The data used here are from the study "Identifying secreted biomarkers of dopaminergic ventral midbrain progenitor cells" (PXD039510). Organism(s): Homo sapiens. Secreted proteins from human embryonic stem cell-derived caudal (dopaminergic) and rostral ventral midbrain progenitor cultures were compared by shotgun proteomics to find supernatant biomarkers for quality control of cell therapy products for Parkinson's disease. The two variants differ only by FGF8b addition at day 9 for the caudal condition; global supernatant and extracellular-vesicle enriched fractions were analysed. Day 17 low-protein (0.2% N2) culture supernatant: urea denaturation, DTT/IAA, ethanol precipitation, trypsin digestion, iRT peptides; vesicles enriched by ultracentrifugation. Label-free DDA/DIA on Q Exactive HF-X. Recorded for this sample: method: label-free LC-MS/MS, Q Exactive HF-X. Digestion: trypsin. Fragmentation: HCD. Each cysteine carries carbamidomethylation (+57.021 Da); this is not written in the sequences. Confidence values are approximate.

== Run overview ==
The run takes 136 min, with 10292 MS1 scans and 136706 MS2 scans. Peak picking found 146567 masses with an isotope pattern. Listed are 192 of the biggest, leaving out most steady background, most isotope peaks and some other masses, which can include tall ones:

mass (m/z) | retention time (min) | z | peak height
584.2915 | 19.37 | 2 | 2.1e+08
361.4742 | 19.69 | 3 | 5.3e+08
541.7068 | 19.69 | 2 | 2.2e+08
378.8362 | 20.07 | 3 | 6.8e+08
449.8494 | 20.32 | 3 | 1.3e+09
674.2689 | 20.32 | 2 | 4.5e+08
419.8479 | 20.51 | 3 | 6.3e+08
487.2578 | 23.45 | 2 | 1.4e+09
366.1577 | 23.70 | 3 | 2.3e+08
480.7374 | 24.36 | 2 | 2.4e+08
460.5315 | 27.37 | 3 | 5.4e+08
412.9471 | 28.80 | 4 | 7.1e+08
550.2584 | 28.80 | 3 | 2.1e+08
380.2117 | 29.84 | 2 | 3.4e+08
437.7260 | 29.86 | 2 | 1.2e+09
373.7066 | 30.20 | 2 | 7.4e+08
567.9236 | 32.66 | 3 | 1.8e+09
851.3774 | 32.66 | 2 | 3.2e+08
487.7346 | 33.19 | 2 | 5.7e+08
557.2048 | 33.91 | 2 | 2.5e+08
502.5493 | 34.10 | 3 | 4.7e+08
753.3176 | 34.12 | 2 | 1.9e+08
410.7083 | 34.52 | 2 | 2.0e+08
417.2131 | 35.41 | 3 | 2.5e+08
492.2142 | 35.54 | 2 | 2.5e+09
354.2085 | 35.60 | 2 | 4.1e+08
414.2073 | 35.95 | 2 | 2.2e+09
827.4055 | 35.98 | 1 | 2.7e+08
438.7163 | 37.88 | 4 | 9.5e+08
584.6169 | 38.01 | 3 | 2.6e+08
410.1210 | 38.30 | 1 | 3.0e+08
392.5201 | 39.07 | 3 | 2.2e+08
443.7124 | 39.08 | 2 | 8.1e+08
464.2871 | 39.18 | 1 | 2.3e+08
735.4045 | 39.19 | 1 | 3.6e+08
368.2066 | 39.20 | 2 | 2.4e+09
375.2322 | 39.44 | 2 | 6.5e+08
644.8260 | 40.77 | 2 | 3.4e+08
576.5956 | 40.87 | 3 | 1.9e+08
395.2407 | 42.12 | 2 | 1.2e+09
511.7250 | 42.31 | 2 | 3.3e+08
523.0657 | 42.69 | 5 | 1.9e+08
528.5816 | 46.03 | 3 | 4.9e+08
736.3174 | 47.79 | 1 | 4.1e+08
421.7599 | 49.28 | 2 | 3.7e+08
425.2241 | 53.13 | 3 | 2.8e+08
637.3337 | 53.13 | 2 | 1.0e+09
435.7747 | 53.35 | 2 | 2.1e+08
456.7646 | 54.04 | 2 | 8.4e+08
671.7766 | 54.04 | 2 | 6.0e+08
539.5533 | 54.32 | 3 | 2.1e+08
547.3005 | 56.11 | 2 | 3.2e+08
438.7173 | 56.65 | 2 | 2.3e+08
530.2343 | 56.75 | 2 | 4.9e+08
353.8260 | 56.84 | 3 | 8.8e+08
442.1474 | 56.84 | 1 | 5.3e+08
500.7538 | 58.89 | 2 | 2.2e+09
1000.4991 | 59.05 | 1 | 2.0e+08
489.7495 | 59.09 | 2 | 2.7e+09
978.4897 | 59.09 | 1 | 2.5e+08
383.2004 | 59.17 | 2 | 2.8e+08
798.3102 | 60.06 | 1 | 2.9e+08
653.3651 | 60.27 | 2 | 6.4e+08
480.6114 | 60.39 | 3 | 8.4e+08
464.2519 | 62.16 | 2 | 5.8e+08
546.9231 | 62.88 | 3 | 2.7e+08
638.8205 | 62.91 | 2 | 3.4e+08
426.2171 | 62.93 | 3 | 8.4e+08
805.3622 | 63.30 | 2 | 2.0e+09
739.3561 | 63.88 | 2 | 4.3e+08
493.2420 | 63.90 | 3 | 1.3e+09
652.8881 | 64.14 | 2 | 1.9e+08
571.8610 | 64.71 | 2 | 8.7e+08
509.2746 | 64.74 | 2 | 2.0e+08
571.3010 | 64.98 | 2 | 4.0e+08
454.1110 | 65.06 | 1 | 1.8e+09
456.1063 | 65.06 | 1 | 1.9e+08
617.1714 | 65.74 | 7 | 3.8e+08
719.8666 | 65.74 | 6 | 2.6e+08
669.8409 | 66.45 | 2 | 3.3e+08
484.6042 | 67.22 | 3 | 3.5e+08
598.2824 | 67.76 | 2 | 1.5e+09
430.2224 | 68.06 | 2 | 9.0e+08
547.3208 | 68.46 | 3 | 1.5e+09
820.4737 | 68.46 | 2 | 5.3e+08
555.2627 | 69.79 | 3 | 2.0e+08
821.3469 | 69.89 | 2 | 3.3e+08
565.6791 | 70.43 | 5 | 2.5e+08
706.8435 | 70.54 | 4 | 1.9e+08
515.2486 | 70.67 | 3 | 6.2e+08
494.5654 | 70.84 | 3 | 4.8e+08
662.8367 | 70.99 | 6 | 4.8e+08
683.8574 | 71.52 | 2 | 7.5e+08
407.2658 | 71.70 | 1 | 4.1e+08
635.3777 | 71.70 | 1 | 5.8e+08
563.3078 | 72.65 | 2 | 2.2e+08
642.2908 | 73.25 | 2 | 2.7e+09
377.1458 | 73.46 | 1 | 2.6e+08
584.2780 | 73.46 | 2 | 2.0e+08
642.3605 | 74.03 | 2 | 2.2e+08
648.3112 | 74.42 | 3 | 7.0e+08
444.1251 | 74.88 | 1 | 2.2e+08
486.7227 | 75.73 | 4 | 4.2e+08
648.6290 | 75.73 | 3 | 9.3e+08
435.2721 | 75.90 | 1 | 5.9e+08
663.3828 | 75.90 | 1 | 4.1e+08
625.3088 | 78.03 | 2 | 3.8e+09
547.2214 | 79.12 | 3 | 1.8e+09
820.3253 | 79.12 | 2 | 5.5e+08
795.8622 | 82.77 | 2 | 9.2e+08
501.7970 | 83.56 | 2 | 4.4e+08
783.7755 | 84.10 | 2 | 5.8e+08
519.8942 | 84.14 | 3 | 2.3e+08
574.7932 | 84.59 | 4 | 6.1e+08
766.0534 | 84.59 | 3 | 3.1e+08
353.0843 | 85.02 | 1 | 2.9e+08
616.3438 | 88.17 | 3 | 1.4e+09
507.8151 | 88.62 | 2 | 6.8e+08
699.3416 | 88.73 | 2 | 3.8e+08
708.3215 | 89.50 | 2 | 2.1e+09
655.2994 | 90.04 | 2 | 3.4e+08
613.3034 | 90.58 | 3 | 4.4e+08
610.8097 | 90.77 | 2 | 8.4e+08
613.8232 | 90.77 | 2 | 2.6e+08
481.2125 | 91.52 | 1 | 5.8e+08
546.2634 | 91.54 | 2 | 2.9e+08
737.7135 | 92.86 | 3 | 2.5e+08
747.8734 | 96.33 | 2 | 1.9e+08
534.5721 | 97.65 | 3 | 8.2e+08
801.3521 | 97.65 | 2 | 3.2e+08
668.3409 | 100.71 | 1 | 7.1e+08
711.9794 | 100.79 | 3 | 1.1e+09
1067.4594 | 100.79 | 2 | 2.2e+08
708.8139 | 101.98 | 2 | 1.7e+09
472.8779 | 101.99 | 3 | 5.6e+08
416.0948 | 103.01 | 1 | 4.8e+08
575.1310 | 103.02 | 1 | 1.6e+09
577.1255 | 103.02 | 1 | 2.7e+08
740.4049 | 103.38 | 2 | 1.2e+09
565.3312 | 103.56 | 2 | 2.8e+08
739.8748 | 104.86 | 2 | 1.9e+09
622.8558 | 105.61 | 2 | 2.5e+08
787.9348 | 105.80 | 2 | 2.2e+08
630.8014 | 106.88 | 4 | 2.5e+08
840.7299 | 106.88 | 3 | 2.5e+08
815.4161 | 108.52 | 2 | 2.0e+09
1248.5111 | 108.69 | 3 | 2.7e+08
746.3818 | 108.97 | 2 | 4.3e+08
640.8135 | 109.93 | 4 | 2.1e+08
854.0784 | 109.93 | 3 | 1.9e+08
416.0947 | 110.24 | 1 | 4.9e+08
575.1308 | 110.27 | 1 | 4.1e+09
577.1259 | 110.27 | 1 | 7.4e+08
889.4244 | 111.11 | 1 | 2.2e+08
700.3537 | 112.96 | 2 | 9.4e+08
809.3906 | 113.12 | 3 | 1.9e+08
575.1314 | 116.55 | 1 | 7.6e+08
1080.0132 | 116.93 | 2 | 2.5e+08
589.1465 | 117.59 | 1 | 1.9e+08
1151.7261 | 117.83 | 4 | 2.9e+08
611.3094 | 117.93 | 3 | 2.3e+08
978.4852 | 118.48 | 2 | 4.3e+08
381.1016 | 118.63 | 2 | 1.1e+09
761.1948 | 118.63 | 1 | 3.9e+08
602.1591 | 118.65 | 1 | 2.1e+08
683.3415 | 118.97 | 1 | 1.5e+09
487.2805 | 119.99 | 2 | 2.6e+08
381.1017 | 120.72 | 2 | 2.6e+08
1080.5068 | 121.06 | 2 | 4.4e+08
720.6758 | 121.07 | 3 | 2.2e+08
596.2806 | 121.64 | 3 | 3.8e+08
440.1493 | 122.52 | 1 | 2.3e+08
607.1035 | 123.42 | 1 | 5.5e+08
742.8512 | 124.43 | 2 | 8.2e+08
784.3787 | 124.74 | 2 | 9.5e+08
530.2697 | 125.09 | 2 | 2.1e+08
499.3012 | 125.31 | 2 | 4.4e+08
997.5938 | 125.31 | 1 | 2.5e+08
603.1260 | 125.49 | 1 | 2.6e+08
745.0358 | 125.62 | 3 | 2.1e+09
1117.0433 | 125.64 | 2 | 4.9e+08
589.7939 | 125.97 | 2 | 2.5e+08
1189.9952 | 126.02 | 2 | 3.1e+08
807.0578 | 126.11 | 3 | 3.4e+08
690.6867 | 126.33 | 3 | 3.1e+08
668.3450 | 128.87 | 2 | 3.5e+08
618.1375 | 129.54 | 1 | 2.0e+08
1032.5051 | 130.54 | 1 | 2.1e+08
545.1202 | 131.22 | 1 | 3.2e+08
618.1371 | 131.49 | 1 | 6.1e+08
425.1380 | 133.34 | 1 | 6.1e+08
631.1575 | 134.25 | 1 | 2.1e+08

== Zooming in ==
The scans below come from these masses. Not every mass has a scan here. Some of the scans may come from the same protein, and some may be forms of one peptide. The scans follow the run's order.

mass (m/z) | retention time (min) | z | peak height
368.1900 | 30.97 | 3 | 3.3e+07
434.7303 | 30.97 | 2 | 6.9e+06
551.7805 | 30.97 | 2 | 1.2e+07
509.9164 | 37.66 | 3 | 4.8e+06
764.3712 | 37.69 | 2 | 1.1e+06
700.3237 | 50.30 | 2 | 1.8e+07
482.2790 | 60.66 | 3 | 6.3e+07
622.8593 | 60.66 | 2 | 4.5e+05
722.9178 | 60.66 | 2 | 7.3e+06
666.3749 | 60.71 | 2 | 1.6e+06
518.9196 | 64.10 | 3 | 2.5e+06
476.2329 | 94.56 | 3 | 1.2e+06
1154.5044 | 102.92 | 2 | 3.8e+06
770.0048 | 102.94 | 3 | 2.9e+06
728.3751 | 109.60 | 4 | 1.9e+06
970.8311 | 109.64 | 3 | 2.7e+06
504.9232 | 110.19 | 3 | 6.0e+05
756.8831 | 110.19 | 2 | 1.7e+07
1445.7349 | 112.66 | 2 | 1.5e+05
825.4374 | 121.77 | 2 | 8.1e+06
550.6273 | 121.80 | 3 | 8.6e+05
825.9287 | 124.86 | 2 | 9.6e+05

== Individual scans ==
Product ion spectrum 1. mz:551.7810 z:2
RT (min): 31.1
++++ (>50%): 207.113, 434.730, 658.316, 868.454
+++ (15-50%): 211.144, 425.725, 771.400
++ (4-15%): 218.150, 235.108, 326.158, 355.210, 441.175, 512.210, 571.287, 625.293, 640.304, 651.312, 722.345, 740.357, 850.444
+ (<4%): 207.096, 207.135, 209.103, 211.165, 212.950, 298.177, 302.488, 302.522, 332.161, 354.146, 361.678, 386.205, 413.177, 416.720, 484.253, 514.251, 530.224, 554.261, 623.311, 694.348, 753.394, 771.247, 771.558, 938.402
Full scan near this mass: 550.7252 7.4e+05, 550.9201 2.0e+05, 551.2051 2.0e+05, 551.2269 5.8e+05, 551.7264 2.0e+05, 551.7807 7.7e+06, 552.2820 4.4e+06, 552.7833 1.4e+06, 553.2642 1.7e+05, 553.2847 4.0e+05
Ion assignments: 218.150 y2 +AK, 355.210 y3 +H, 484.253 y4 +E, 571.287 y5 +S, 658.316 y6 +S, 771.400 y7 +L, 386.205 y7^2+, 868.454 y8 +P, 434.730 y8^2+, 235.108 b2 +SF, 332.161 b3 +P, 554.261 y5-17, 640.304 y6-18, 753.394 y7-18, 850.444 y8-18, 425.725 y8-18^2+, 207.113 a2, 209.103 int. HA, 211.144 int. PL, 298.177 int. PLS, 441.175 int. SSEH, 514.251 int. PLSSE, 651.312 int. PLSSEH
Best candidate: SFPLSSEHAK - 0.99
Source protein: Cadherin-2 (CDH2, P19022)

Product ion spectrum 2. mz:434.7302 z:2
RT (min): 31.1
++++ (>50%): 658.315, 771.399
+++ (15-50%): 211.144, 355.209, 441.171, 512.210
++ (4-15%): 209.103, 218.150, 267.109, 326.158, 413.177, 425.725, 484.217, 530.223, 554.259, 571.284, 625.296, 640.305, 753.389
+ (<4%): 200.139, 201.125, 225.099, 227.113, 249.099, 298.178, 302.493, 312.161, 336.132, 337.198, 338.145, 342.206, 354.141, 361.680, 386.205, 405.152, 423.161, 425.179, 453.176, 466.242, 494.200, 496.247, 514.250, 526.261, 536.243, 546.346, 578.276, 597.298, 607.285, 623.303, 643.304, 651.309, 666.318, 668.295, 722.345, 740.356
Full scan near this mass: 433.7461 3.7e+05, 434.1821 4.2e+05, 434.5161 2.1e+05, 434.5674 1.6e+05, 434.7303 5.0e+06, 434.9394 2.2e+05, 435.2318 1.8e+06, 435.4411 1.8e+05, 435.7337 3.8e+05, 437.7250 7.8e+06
Compared with scan 1, the neutral mass is about 234.10 Da lighter. The two peak together, so the shorter may have broken off the longer in the ion source. Recurring here: that scan's y2, y3, y5, y6, y7 and y7^2+.
Ion assignments: 218.150 y2 +AK, 355.209 y3 +H, 571.284 y5 +SE, 658.315 y6 +S, 771.399 y7 +L, 386.205 y7^2+, 211.144 b2 +PL, 298.178 b3 +S, 514.250 b5 +SE, 651.309 b6 +H, 326.158 b6^2+, 722.345 b7 +A, 361.680 b7^2+, 200.139 y2-18, 201.125 y2-17, 337.198 y3-18, 466.242 y4-18, 554.259 y5-17, 640.305 y6-18, 753.389 y7-18, 425.725 precursor-18^2+, 209.103 int. HA, 249.099 int. EH-18, 267.109 int. EH, 336.132 int. SEH-18, 338.145 int. EHA, 354.141 int. SEH, 425.179 int. SEHA, 441.171 int. SSEH
Best candidate: PLSSEHAK - 0.99
Source protein: Cadherin-2 (CDH2, P19022)

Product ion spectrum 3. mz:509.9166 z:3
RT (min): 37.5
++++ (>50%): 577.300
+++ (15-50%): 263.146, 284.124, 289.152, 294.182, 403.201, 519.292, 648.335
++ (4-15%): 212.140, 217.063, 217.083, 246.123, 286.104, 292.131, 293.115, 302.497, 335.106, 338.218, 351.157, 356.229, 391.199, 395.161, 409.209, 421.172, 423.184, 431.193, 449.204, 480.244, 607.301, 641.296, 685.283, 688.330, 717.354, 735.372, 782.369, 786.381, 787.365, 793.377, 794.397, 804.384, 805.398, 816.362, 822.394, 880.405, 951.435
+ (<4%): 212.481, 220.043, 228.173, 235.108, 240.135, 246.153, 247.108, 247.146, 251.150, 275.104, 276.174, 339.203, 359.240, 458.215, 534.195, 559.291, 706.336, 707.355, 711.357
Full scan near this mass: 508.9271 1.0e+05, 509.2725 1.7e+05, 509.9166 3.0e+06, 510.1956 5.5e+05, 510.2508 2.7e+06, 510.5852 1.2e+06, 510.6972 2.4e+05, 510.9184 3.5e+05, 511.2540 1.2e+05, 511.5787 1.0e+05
Ion assignments: 294.182 y2 +FK, 409.209 y3 +D, 480.244 y4 +A, 577.300 y5 +P, 289.152 y5^2+, 706.336 y6 +E, 793.377 y7 +S, 880.405 y8 +S, 228.173 b2 +KV, 356.229 b3 +Q, 519.292 b4 +Y, 648.335 b5 +E, 735.372 b6 +S, 822.394 b7 +S, 951.435 b8 +E, 391.199 y3-18, 559.291 y5-18, 688.330 y6-18, 338.218 b3-18, 339.203 b3-17, 717.354 b6-18, 804.384 b7-18, 217.083 int. ES, 275.104 int. YE-18, 284.124 int. PAD, 292.131 int. QY, 293.115 int. YE, 421.172 int. QYE, 431.193 int. PADF
Best candidate: KVQYESSEPADFK - 0.99
Source protein: Cadherin-2 (CDH2, P19022)

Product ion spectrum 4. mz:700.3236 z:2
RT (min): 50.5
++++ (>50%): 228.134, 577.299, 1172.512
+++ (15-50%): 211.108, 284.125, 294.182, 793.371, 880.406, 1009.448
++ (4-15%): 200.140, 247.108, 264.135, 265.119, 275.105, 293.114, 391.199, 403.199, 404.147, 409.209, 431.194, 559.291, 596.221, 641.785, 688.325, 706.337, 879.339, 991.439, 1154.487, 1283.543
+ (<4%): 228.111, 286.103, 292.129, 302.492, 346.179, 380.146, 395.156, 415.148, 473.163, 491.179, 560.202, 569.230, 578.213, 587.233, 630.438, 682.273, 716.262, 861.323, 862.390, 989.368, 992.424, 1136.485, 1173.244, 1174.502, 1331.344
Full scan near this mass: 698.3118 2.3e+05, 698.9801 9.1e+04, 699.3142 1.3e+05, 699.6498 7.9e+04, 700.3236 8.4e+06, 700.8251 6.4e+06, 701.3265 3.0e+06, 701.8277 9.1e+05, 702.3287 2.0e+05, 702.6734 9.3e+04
Compared with scan 3, the neutral mass is about 128.10 Da lighter. Shared peaks include that scan's y2, y3, y5, y6, y7 and y8. Shifted by that mass: scan 3's b3 to 228.134 (b2 here), b4 to 391.199 (b3 here).
Ion assignments: 294.182 y2 +FK, 409.209 y3 +D, 577.299 y5 +PA, 706.337 y6 +E, 793.371 y7 +S, 880.406 y8 +S, 1009.448 y9 +E, 1172.512 y10 +Y, 228.134 b2 +VQ, 391.199 b3 +Y, 991.439 b9, 559.291 y5-18, 688.325 y6-18, 862.390 y8-18, 992.424 y9-17, 1283.543 y11-17, 641.785 y11-18^2+, 211.108 b2-17, 200.140 a2, 264.135 int. QY-28, 265.119 int. YE-28, 275.105 int. YE-18, 284.125 int. PAD, 292.129 int. QY, 293.114 int. YE, 380.146 int. YES, 431.194 int. PADF
Best candidate: VQYESSEPADFK - 0.99
Source protein: Cadherin-2 (CDH2, P19022)

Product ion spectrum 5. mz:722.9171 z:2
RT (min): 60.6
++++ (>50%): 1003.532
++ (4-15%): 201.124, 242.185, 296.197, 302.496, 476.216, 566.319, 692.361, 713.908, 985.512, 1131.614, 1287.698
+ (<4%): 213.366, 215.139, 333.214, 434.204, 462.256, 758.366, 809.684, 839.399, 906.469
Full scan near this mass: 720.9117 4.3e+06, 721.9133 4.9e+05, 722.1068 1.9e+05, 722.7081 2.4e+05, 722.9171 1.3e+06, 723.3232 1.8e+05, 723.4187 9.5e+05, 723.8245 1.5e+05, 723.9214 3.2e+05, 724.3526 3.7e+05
Ion assignments: 333.214 y3 +SVK, 462.256 y4 +E, 906.469 y8, 1003.532 y9 +P, 1131.614 y10 +K, 566.319 y10^2+, 201.124 b2 +LS, 985.512 y9-18, 296.197 b3-18, 713.908 precursor-18^2+, 215.139 int. TL, 242.185 int. LK
Best candidate: LSLKPTLTEESVK - 0.99
Source protein: Cadherin-2 (CDH2, P19022)

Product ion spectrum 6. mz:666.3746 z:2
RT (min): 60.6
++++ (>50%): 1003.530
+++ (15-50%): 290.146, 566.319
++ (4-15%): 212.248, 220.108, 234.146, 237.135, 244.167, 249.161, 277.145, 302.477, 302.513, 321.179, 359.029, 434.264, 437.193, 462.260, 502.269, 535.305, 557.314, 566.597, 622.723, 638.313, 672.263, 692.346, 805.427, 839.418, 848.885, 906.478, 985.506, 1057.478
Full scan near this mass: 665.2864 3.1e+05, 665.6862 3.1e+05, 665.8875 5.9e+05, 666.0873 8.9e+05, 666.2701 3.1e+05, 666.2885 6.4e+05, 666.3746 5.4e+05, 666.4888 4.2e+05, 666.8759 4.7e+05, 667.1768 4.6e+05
Compared with scan 5, the neutral mass is about 113.09 Da lighter. The peaks in common include scan 5's y4, y8, y9 and y10^2+.
Ion assignments: 462.260 y4, 692.346 y6 +TE, 805.427 y7 +L, 906.478 y8 +T, 1003.530 y9 +P, 502.269 y9^2+, 566.319 y10^2+ +K, 557.314 y10-18^2+
Best candidate: SLKPTLTEESVK - 0.99
Source protein: Cadherin-2 (CDH2, P19022)

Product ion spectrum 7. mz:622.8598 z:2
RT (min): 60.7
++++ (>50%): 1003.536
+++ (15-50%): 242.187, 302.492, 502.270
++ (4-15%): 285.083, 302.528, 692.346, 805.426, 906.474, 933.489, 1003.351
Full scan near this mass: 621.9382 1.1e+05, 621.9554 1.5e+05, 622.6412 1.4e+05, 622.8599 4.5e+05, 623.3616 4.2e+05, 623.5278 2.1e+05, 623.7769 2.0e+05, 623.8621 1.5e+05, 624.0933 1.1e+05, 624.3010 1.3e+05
Relative to scan 6, this peptide measures about 87.03 Da lighter. Recurring here: scan 6's y6, y7, y8, y9 and y9^2+.
Ion assignments: 692.346 y6, 805.426 y7 +L, 906.474 y8 +T, 1003.536 y9 +P, 502.270 y9^2+, 242.187 b2 +LK
Best candidate: LKPTLTEESVK - 0.90
Source protein: Cadherin-2 (CDH2, P19022)

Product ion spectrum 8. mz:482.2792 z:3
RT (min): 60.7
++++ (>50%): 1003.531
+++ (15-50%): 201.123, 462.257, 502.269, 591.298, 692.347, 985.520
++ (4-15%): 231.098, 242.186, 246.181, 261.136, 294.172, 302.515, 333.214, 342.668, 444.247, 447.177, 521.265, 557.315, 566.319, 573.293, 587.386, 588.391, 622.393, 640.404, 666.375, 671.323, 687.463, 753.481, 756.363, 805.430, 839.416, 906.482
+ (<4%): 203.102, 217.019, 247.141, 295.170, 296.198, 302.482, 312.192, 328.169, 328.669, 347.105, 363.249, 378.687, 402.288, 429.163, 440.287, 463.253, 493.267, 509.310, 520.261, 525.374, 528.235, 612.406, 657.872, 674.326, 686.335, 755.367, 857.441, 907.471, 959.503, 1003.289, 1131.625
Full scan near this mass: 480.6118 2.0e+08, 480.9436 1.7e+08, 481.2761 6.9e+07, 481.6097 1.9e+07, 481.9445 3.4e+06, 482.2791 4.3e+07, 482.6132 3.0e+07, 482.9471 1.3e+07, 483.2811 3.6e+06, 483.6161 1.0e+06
The same neutral mass as scan 5, at another charge and at about the same time. Recurring here: scan 5's b2, y3, y4, y8, y9, y10 and y10^2+.
Ion assignments: 246.181 y2 +VK, 333.214 y3 +S, 462.257 y4 +E, 591.298 y5 +E, 692.347 y6 +T, 805.430 y7 +L, 906.482 y8 +T, 1003.531 y9 +P, 502.269 y9^2+, 1131.625 y10 +K, 566.319 y10^2+, 666.375 y12^2+ +SL, 201.123 b2 +LS, 640.404 b6, 753.481 b7 +L, 444.247 y4-18, 573.293 y5-18, 985.520 y9-18, 493.267 y9-18^2+, 557.315 y10-18^2+, 296.198 b3-18, 622.393 b6-18, 312.192 b6-17^2+, 612.406 a6, 203.102 int. TE-28, 231.098 int. TE, 242.186 int. LK, 440.287 int. LKPT, 671.323 int. PTLTEE
Best candidate: LSLKPTLTEESVK - 0.99
Source protein: Cadherin-2 (CDH2, P19022)

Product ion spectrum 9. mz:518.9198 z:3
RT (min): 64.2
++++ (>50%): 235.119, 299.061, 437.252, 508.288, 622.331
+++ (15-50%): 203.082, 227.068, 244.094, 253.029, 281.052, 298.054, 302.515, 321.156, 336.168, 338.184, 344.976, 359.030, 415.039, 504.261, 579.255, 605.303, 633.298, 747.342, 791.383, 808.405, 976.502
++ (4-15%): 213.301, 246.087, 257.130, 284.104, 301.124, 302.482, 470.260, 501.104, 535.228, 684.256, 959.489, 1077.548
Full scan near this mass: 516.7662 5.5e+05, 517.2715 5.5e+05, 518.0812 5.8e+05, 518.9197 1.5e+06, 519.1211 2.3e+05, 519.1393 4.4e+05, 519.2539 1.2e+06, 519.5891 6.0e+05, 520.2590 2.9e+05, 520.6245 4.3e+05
Ion assignments: 338.184 y2 +YR, 437.252 y3 +V, 508.288 y4 +A, 622.331 y5 +N, 808.405 y6 +W, 976.502 y8 +PA, 1077.548 y9 +T, 244.094 b2 +DQ, 579.255 b5 +PHT, 747.342 b7 +PA, 321.156 y2-17, 605.303 y5-17, 791.383 y6-17, 227.068 b2-17, 235.119 int. PH, 336.168 int. PHT, 504.261 int. PHTPA
Best candidate: DQPHTPAWNAVYR - 0.99
Source protein: Cadherin-2 (CDH2, P19022)

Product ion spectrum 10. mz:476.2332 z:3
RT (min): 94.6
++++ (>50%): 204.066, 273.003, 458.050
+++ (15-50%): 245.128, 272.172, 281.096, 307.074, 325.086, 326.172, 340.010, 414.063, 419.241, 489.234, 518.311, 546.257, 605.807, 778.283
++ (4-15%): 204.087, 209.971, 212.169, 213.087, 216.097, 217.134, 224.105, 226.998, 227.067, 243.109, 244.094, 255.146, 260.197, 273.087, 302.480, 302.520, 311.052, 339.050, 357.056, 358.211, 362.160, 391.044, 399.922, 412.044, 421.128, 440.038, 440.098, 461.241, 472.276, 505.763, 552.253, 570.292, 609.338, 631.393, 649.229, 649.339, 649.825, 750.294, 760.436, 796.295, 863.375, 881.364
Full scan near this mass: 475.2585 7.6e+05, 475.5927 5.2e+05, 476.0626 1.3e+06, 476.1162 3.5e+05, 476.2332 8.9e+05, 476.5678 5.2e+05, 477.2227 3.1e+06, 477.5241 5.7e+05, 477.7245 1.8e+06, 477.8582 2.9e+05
Ion assignments: 272.172 y2 +PR, 419.241 y3 +F, 518.311 y4 +V, 631.393 y5 +I, 760.436 y6 +E, 505.763 y8^2+ +VE[+21.9819], 570.292 y9^2+ +E, 605.807 y10^2+ +A, 796.295 b7, 255.146 y2-17, 778.283 b7-18
Best candidate: ESAEVEEIVFPR, carrying a sodium ion in place of a proton (+21.982 Da) at an undetermined site - 0.90
Source protein: Cadherin-2 (CDH2, P19022)

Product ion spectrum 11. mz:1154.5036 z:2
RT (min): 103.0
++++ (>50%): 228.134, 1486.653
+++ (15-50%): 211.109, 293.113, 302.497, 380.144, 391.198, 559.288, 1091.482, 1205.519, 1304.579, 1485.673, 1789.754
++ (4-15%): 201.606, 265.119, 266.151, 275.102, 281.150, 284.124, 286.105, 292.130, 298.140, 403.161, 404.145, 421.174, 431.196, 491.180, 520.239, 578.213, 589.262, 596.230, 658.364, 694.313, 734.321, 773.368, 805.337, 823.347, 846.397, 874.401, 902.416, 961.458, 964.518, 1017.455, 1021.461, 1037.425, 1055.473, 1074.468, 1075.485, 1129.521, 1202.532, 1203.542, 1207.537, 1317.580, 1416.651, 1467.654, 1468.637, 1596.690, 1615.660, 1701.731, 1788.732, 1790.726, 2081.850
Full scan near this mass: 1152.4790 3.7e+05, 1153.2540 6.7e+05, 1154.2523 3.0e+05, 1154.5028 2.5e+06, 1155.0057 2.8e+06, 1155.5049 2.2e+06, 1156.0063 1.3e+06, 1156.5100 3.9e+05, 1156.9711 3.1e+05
Against scan 4, the neutral mass is about 908.36 Da heavier. Shared peaks include that scan's b2 and b3. Moved by the same mass: scan 4's y2 to 1202.532 (y10 here), y3 to 1317.580 (y11 here), y5 to 1485.673 (y13 here), y7 to 1701.731 (y15 here).
Ion assignments: 281.150 y2 +VY, 1055.473 y9, 1202.532 y10 +F, 1317.580 y11 +D, 1485.673 y13 +PA, 1701.731 y15 +SE, 228.134 b2 +VQ, 391.198 b3 +Y, 520.239 b4 +E, 694.313 b6 +SS, 823.347 b7 +E, 1467.654 y13-18, 1468.637 y13-17, 734.321 y13-18^2+, 1596.690 y14-18, 211.109 b2-17, 589.262 b5-18, 805.337 b7-18, 284.124 int. PAD, 298.140 int. EPA, 380.144 int. YES, 403.161 int. QYE-18, 421.174 int. QYE, 431.196 int. PADF, 559.288 int. PADFK, 1203.542 y10 isotope
Best candidate: VQYESSEPADFKVDEDGMVY - 0.99
Source protein: Cadherin-2 (CDH2, P19022)

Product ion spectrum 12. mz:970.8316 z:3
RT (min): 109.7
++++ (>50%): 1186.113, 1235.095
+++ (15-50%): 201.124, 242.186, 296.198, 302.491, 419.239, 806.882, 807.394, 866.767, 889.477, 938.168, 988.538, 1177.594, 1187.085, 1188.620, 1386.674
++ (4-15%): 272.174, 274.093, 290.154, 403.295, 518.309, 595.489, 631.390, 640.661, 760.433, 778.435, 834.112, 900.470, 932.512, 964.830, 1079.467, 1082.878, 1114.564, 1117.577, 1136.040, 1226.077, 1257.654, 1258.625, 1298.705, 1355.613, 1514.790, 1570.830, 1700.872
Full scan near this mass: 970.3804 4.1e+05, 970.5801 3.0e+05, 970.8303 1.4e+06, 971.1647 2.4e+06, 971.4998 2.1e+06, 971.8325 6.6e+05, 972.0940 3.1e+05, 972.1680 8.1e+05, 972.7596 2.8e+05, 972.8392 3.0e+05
Against scan 10, this peptide measures about 1483.80 Da heavier. Recurring here: scan 10's y2, y3, y4, y5 and y6.
Ion assignments: 272.174 y2 +PR, 419.239 y3 +F, 518.309 y4 +V, 631.390 y5 +I, 760.433 y6 +E, 889.477 y7 +E, 988.538 y8 +V, 1117.577 y9 +E, 1188.620 y10 +A, 1355.613 y11 +S[+79.9663], 806.882 y13^2+ +KE, 1136.040 y19^2+, 1235.095 y21^2+ +PT, 201.124 b2 +LS, 1298.705 b12, 778.435 b14^2+ +KE, 1257.654 y11-98, 1386.674 y12-98, 1514.790 y13-98, 1700.872 y15-98, 1186.113 y21-98^2+, 1226.077 y21-18^2+, 296.198 b3-18, 938.168 precursor-98^3+, 964.830 precursor-18^3+, 242.186 int. LK
Best candidate: LSLKPTLTEESVKES[+79.9663]AEVEEIVFPR - 0.99
Source protein: Cadherin-2 (CDH2, P19022)

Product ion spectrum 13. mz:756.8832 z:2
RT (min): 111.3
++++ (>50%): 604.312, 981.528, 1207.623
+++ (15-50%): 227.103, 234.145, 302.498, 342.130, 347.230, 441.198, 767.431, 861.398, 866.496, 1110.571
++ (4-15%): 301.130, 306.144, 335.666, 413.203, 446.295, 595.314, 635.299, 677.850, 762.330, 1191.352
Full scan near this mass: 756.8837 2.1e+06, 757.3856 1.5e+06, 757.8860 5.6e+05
Ion assignments: 234.145 y2 +SK, 347.230 y3 +L, 446.295 y4 +V, 767.431 y7 +YSA, 866.496 y8 +V, 981.528 y9 +D, 1110.571 y10 +E, 1207.623 y11 +P, 604.312 y11^2+, 677.850 y12^2+ +F, 306.144 b3 +TGF, 595.314 y11-18^2+, 227.103 int. PE, 342.130 int. PED, 441.198 int. PEDV
Best candidate: TGFPEDVYSAVLSK - 0.99
Source protein: Cadherin-2 (CDH2, P19022)

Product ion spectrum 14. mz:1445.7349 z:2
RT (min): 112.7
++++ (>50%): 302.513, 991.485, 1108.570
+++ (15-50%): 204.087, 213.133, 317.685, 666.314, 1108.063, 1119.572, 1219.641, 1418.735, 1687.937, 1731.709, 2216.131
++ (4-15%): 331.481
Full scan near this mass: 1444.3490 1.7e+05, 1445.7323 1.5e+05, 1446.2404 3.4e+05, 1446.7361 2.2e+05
Ion assignments: 666.314 y5, 991.485 y8 +PID, 1119.572 y9 +K, 1418.735 y12 +TVV, 1687.937 y15 +GLV, 1108.063 y20^2+, 1108.570 y20^2+ isotope
Best candidate: FAIQTDPNSNDGLVTVVKPIDFETNR - 0.60
Source protein: Cadherin-2 (CDH2, P19022), if the peptide is right

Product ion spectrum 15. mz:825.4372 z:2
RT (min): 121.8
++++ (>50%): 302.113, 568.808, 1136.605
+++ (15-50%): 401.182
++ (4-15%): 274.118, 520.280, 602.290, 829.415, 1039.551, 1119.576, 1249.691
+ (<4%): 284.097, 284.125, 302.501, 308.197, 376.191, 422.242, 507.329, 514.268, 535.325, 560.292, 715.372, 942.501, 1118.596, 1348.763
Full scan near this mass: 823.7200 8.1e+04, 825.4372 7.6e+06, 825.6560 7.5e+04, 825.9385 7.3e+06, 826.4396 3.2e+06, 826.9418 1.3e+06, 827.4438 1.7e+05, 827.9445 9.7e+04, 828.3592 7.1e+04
Ion assignments: 376.191 y3 +NSR, 602.290 y5 +PE, 715.372 y6 +L, 829.415 y7 +N, 942.501 y8 +I, 1039.551 y9 +P, 520.280 y9^2+, 1136.605 y10 +P, 568.808 y10^2+, 1249.691 y11 +I, 1348.763 y12 +V, 302.113 b2 +DW, 401.182 b3 +V, 514.268 b4 +I, 1118.596 y10-18, 1119.576 y10-17, 560.292 y10-17^2+, 274.118 a2, 308.197 int. IPP, 422.242 int. PPIN, 535.325 int. PPINL
Best candidate: DWVIPPINLPENSR - 0.99
Source protein: Cadherin-2 (CDH2, P19022)

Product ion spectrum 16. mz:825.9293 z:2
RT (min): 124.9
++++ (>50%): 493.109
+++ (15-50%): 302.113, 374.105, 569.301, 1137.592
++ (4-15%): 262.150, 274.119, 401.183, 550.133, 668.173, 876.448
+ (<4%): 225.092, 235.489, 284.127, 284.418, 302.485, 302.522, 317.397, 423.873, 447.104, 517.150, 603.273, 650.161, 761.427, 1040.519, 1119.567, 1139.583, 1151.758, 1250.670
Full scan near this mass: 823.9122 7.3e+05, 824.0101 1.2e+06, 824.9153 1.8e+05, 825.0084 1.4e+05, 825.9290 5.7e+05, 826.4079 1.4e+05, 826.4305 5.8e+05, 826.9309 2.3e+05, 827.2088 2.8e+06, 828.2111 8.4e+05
Compared with scan 15, this peptide measures about 0.98 Da heavier. Recurring here: scan 15's b2 and b3. Shifted by that mass, divided by the ion's charge: that scan's y5 to 603.273, y10 to 1137.592, y10^2+ to 569.301, y11 to 1250.670.
Ion assignments: 262.150 y2 +SR, 603.273 y5 +PEN[+0.9840], 1137.592 y10, 569.301 y10^2+, 1250.670 y11 +I, 302.113 b2 +DW, 401.183 b3 +V, 1119.567 y10-18, 274.119 a2
Best candidate: DWVIPPINLPEN[+0.9840]SR - 0.90
Source protein: Cadherin-2 (CDH2, P19022)

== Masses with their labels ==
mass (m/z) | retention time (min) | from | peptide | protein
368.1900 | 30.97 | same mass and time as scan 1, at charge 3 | SFPLSSEHAK | CDH2
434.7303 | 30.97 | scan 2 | PLSSEHAK | CDH2
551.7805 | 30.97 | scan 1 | SFPLSSEHAK | CDH2
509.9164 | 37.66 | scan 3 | KVQYESSEPADFK | CDH2
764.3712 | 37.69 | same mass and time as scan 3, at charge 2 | KVQYESSEPADFK | CDH2
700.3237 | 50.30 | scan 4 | VQYESSEPADFK | CDH2
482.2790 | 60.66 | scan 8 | LSLKPTLTEESVK | CDH2
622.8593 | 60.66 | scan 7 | LKPTLTEESVK | CDH2
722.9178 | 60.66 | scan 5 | LSLKPTLTEESVK | CDH2
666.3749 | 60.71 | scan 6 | SLKPTLTEESVK | CDH2
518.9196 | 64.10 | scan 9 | DQPHTPAWNAVYR | CDH2
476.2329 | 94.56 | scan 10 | ESAEVEEIVFPR and a sodium ion in place of a proton (+21.982 Da), position not fixed by the fragments | CDH2
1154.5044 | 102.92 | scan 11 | VQYESSEPADFKVDEDGMVY | CDH2
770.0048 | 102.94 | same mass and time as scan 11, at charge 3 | VQYESSEPADFKVDEDGMVY | CDH2
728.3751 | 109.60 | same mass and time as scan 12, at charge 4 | LSLKPTLTEESVKES[+79.9663]AEVEEIVFPR | CDH2
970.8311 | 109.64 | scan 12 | LSLKPTLTEESVKES[+79.9663]AEVEEIVFPR | CDH2
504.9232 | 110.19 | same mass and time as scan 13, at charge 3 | TGFPEDVYSAVLSK | CDH2
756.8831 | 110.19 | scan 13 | TGFPEDVYSAVLSK | CDH2
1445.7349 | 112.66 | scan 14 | FAIQTDPNSNDGLVTVVKPIDFETNR (uncertain) | CDH2, if the peptide is right
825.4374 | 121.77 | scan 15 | DWVIPPINLPENSR | CDH2
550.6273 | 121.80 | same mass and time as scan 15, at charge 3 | DWVIPPINLPENSR | CDH2
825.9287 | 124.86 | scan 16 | DWVIPPINLPEN[+0.9840]SR | CDH2

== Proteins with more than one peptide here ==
- Scans 1, 2, 3, 4, 5, 6, 7, 8, 9, 10, 11, 12, 13, 15 and 16: 13 peptides of Cadherin-2 (CDH2, P19022). These scans cover residues 34-47, 68-88, 92-101, 121-145, 160-173 and 409-421 of its 906 residues. Scan 14 may belong here too.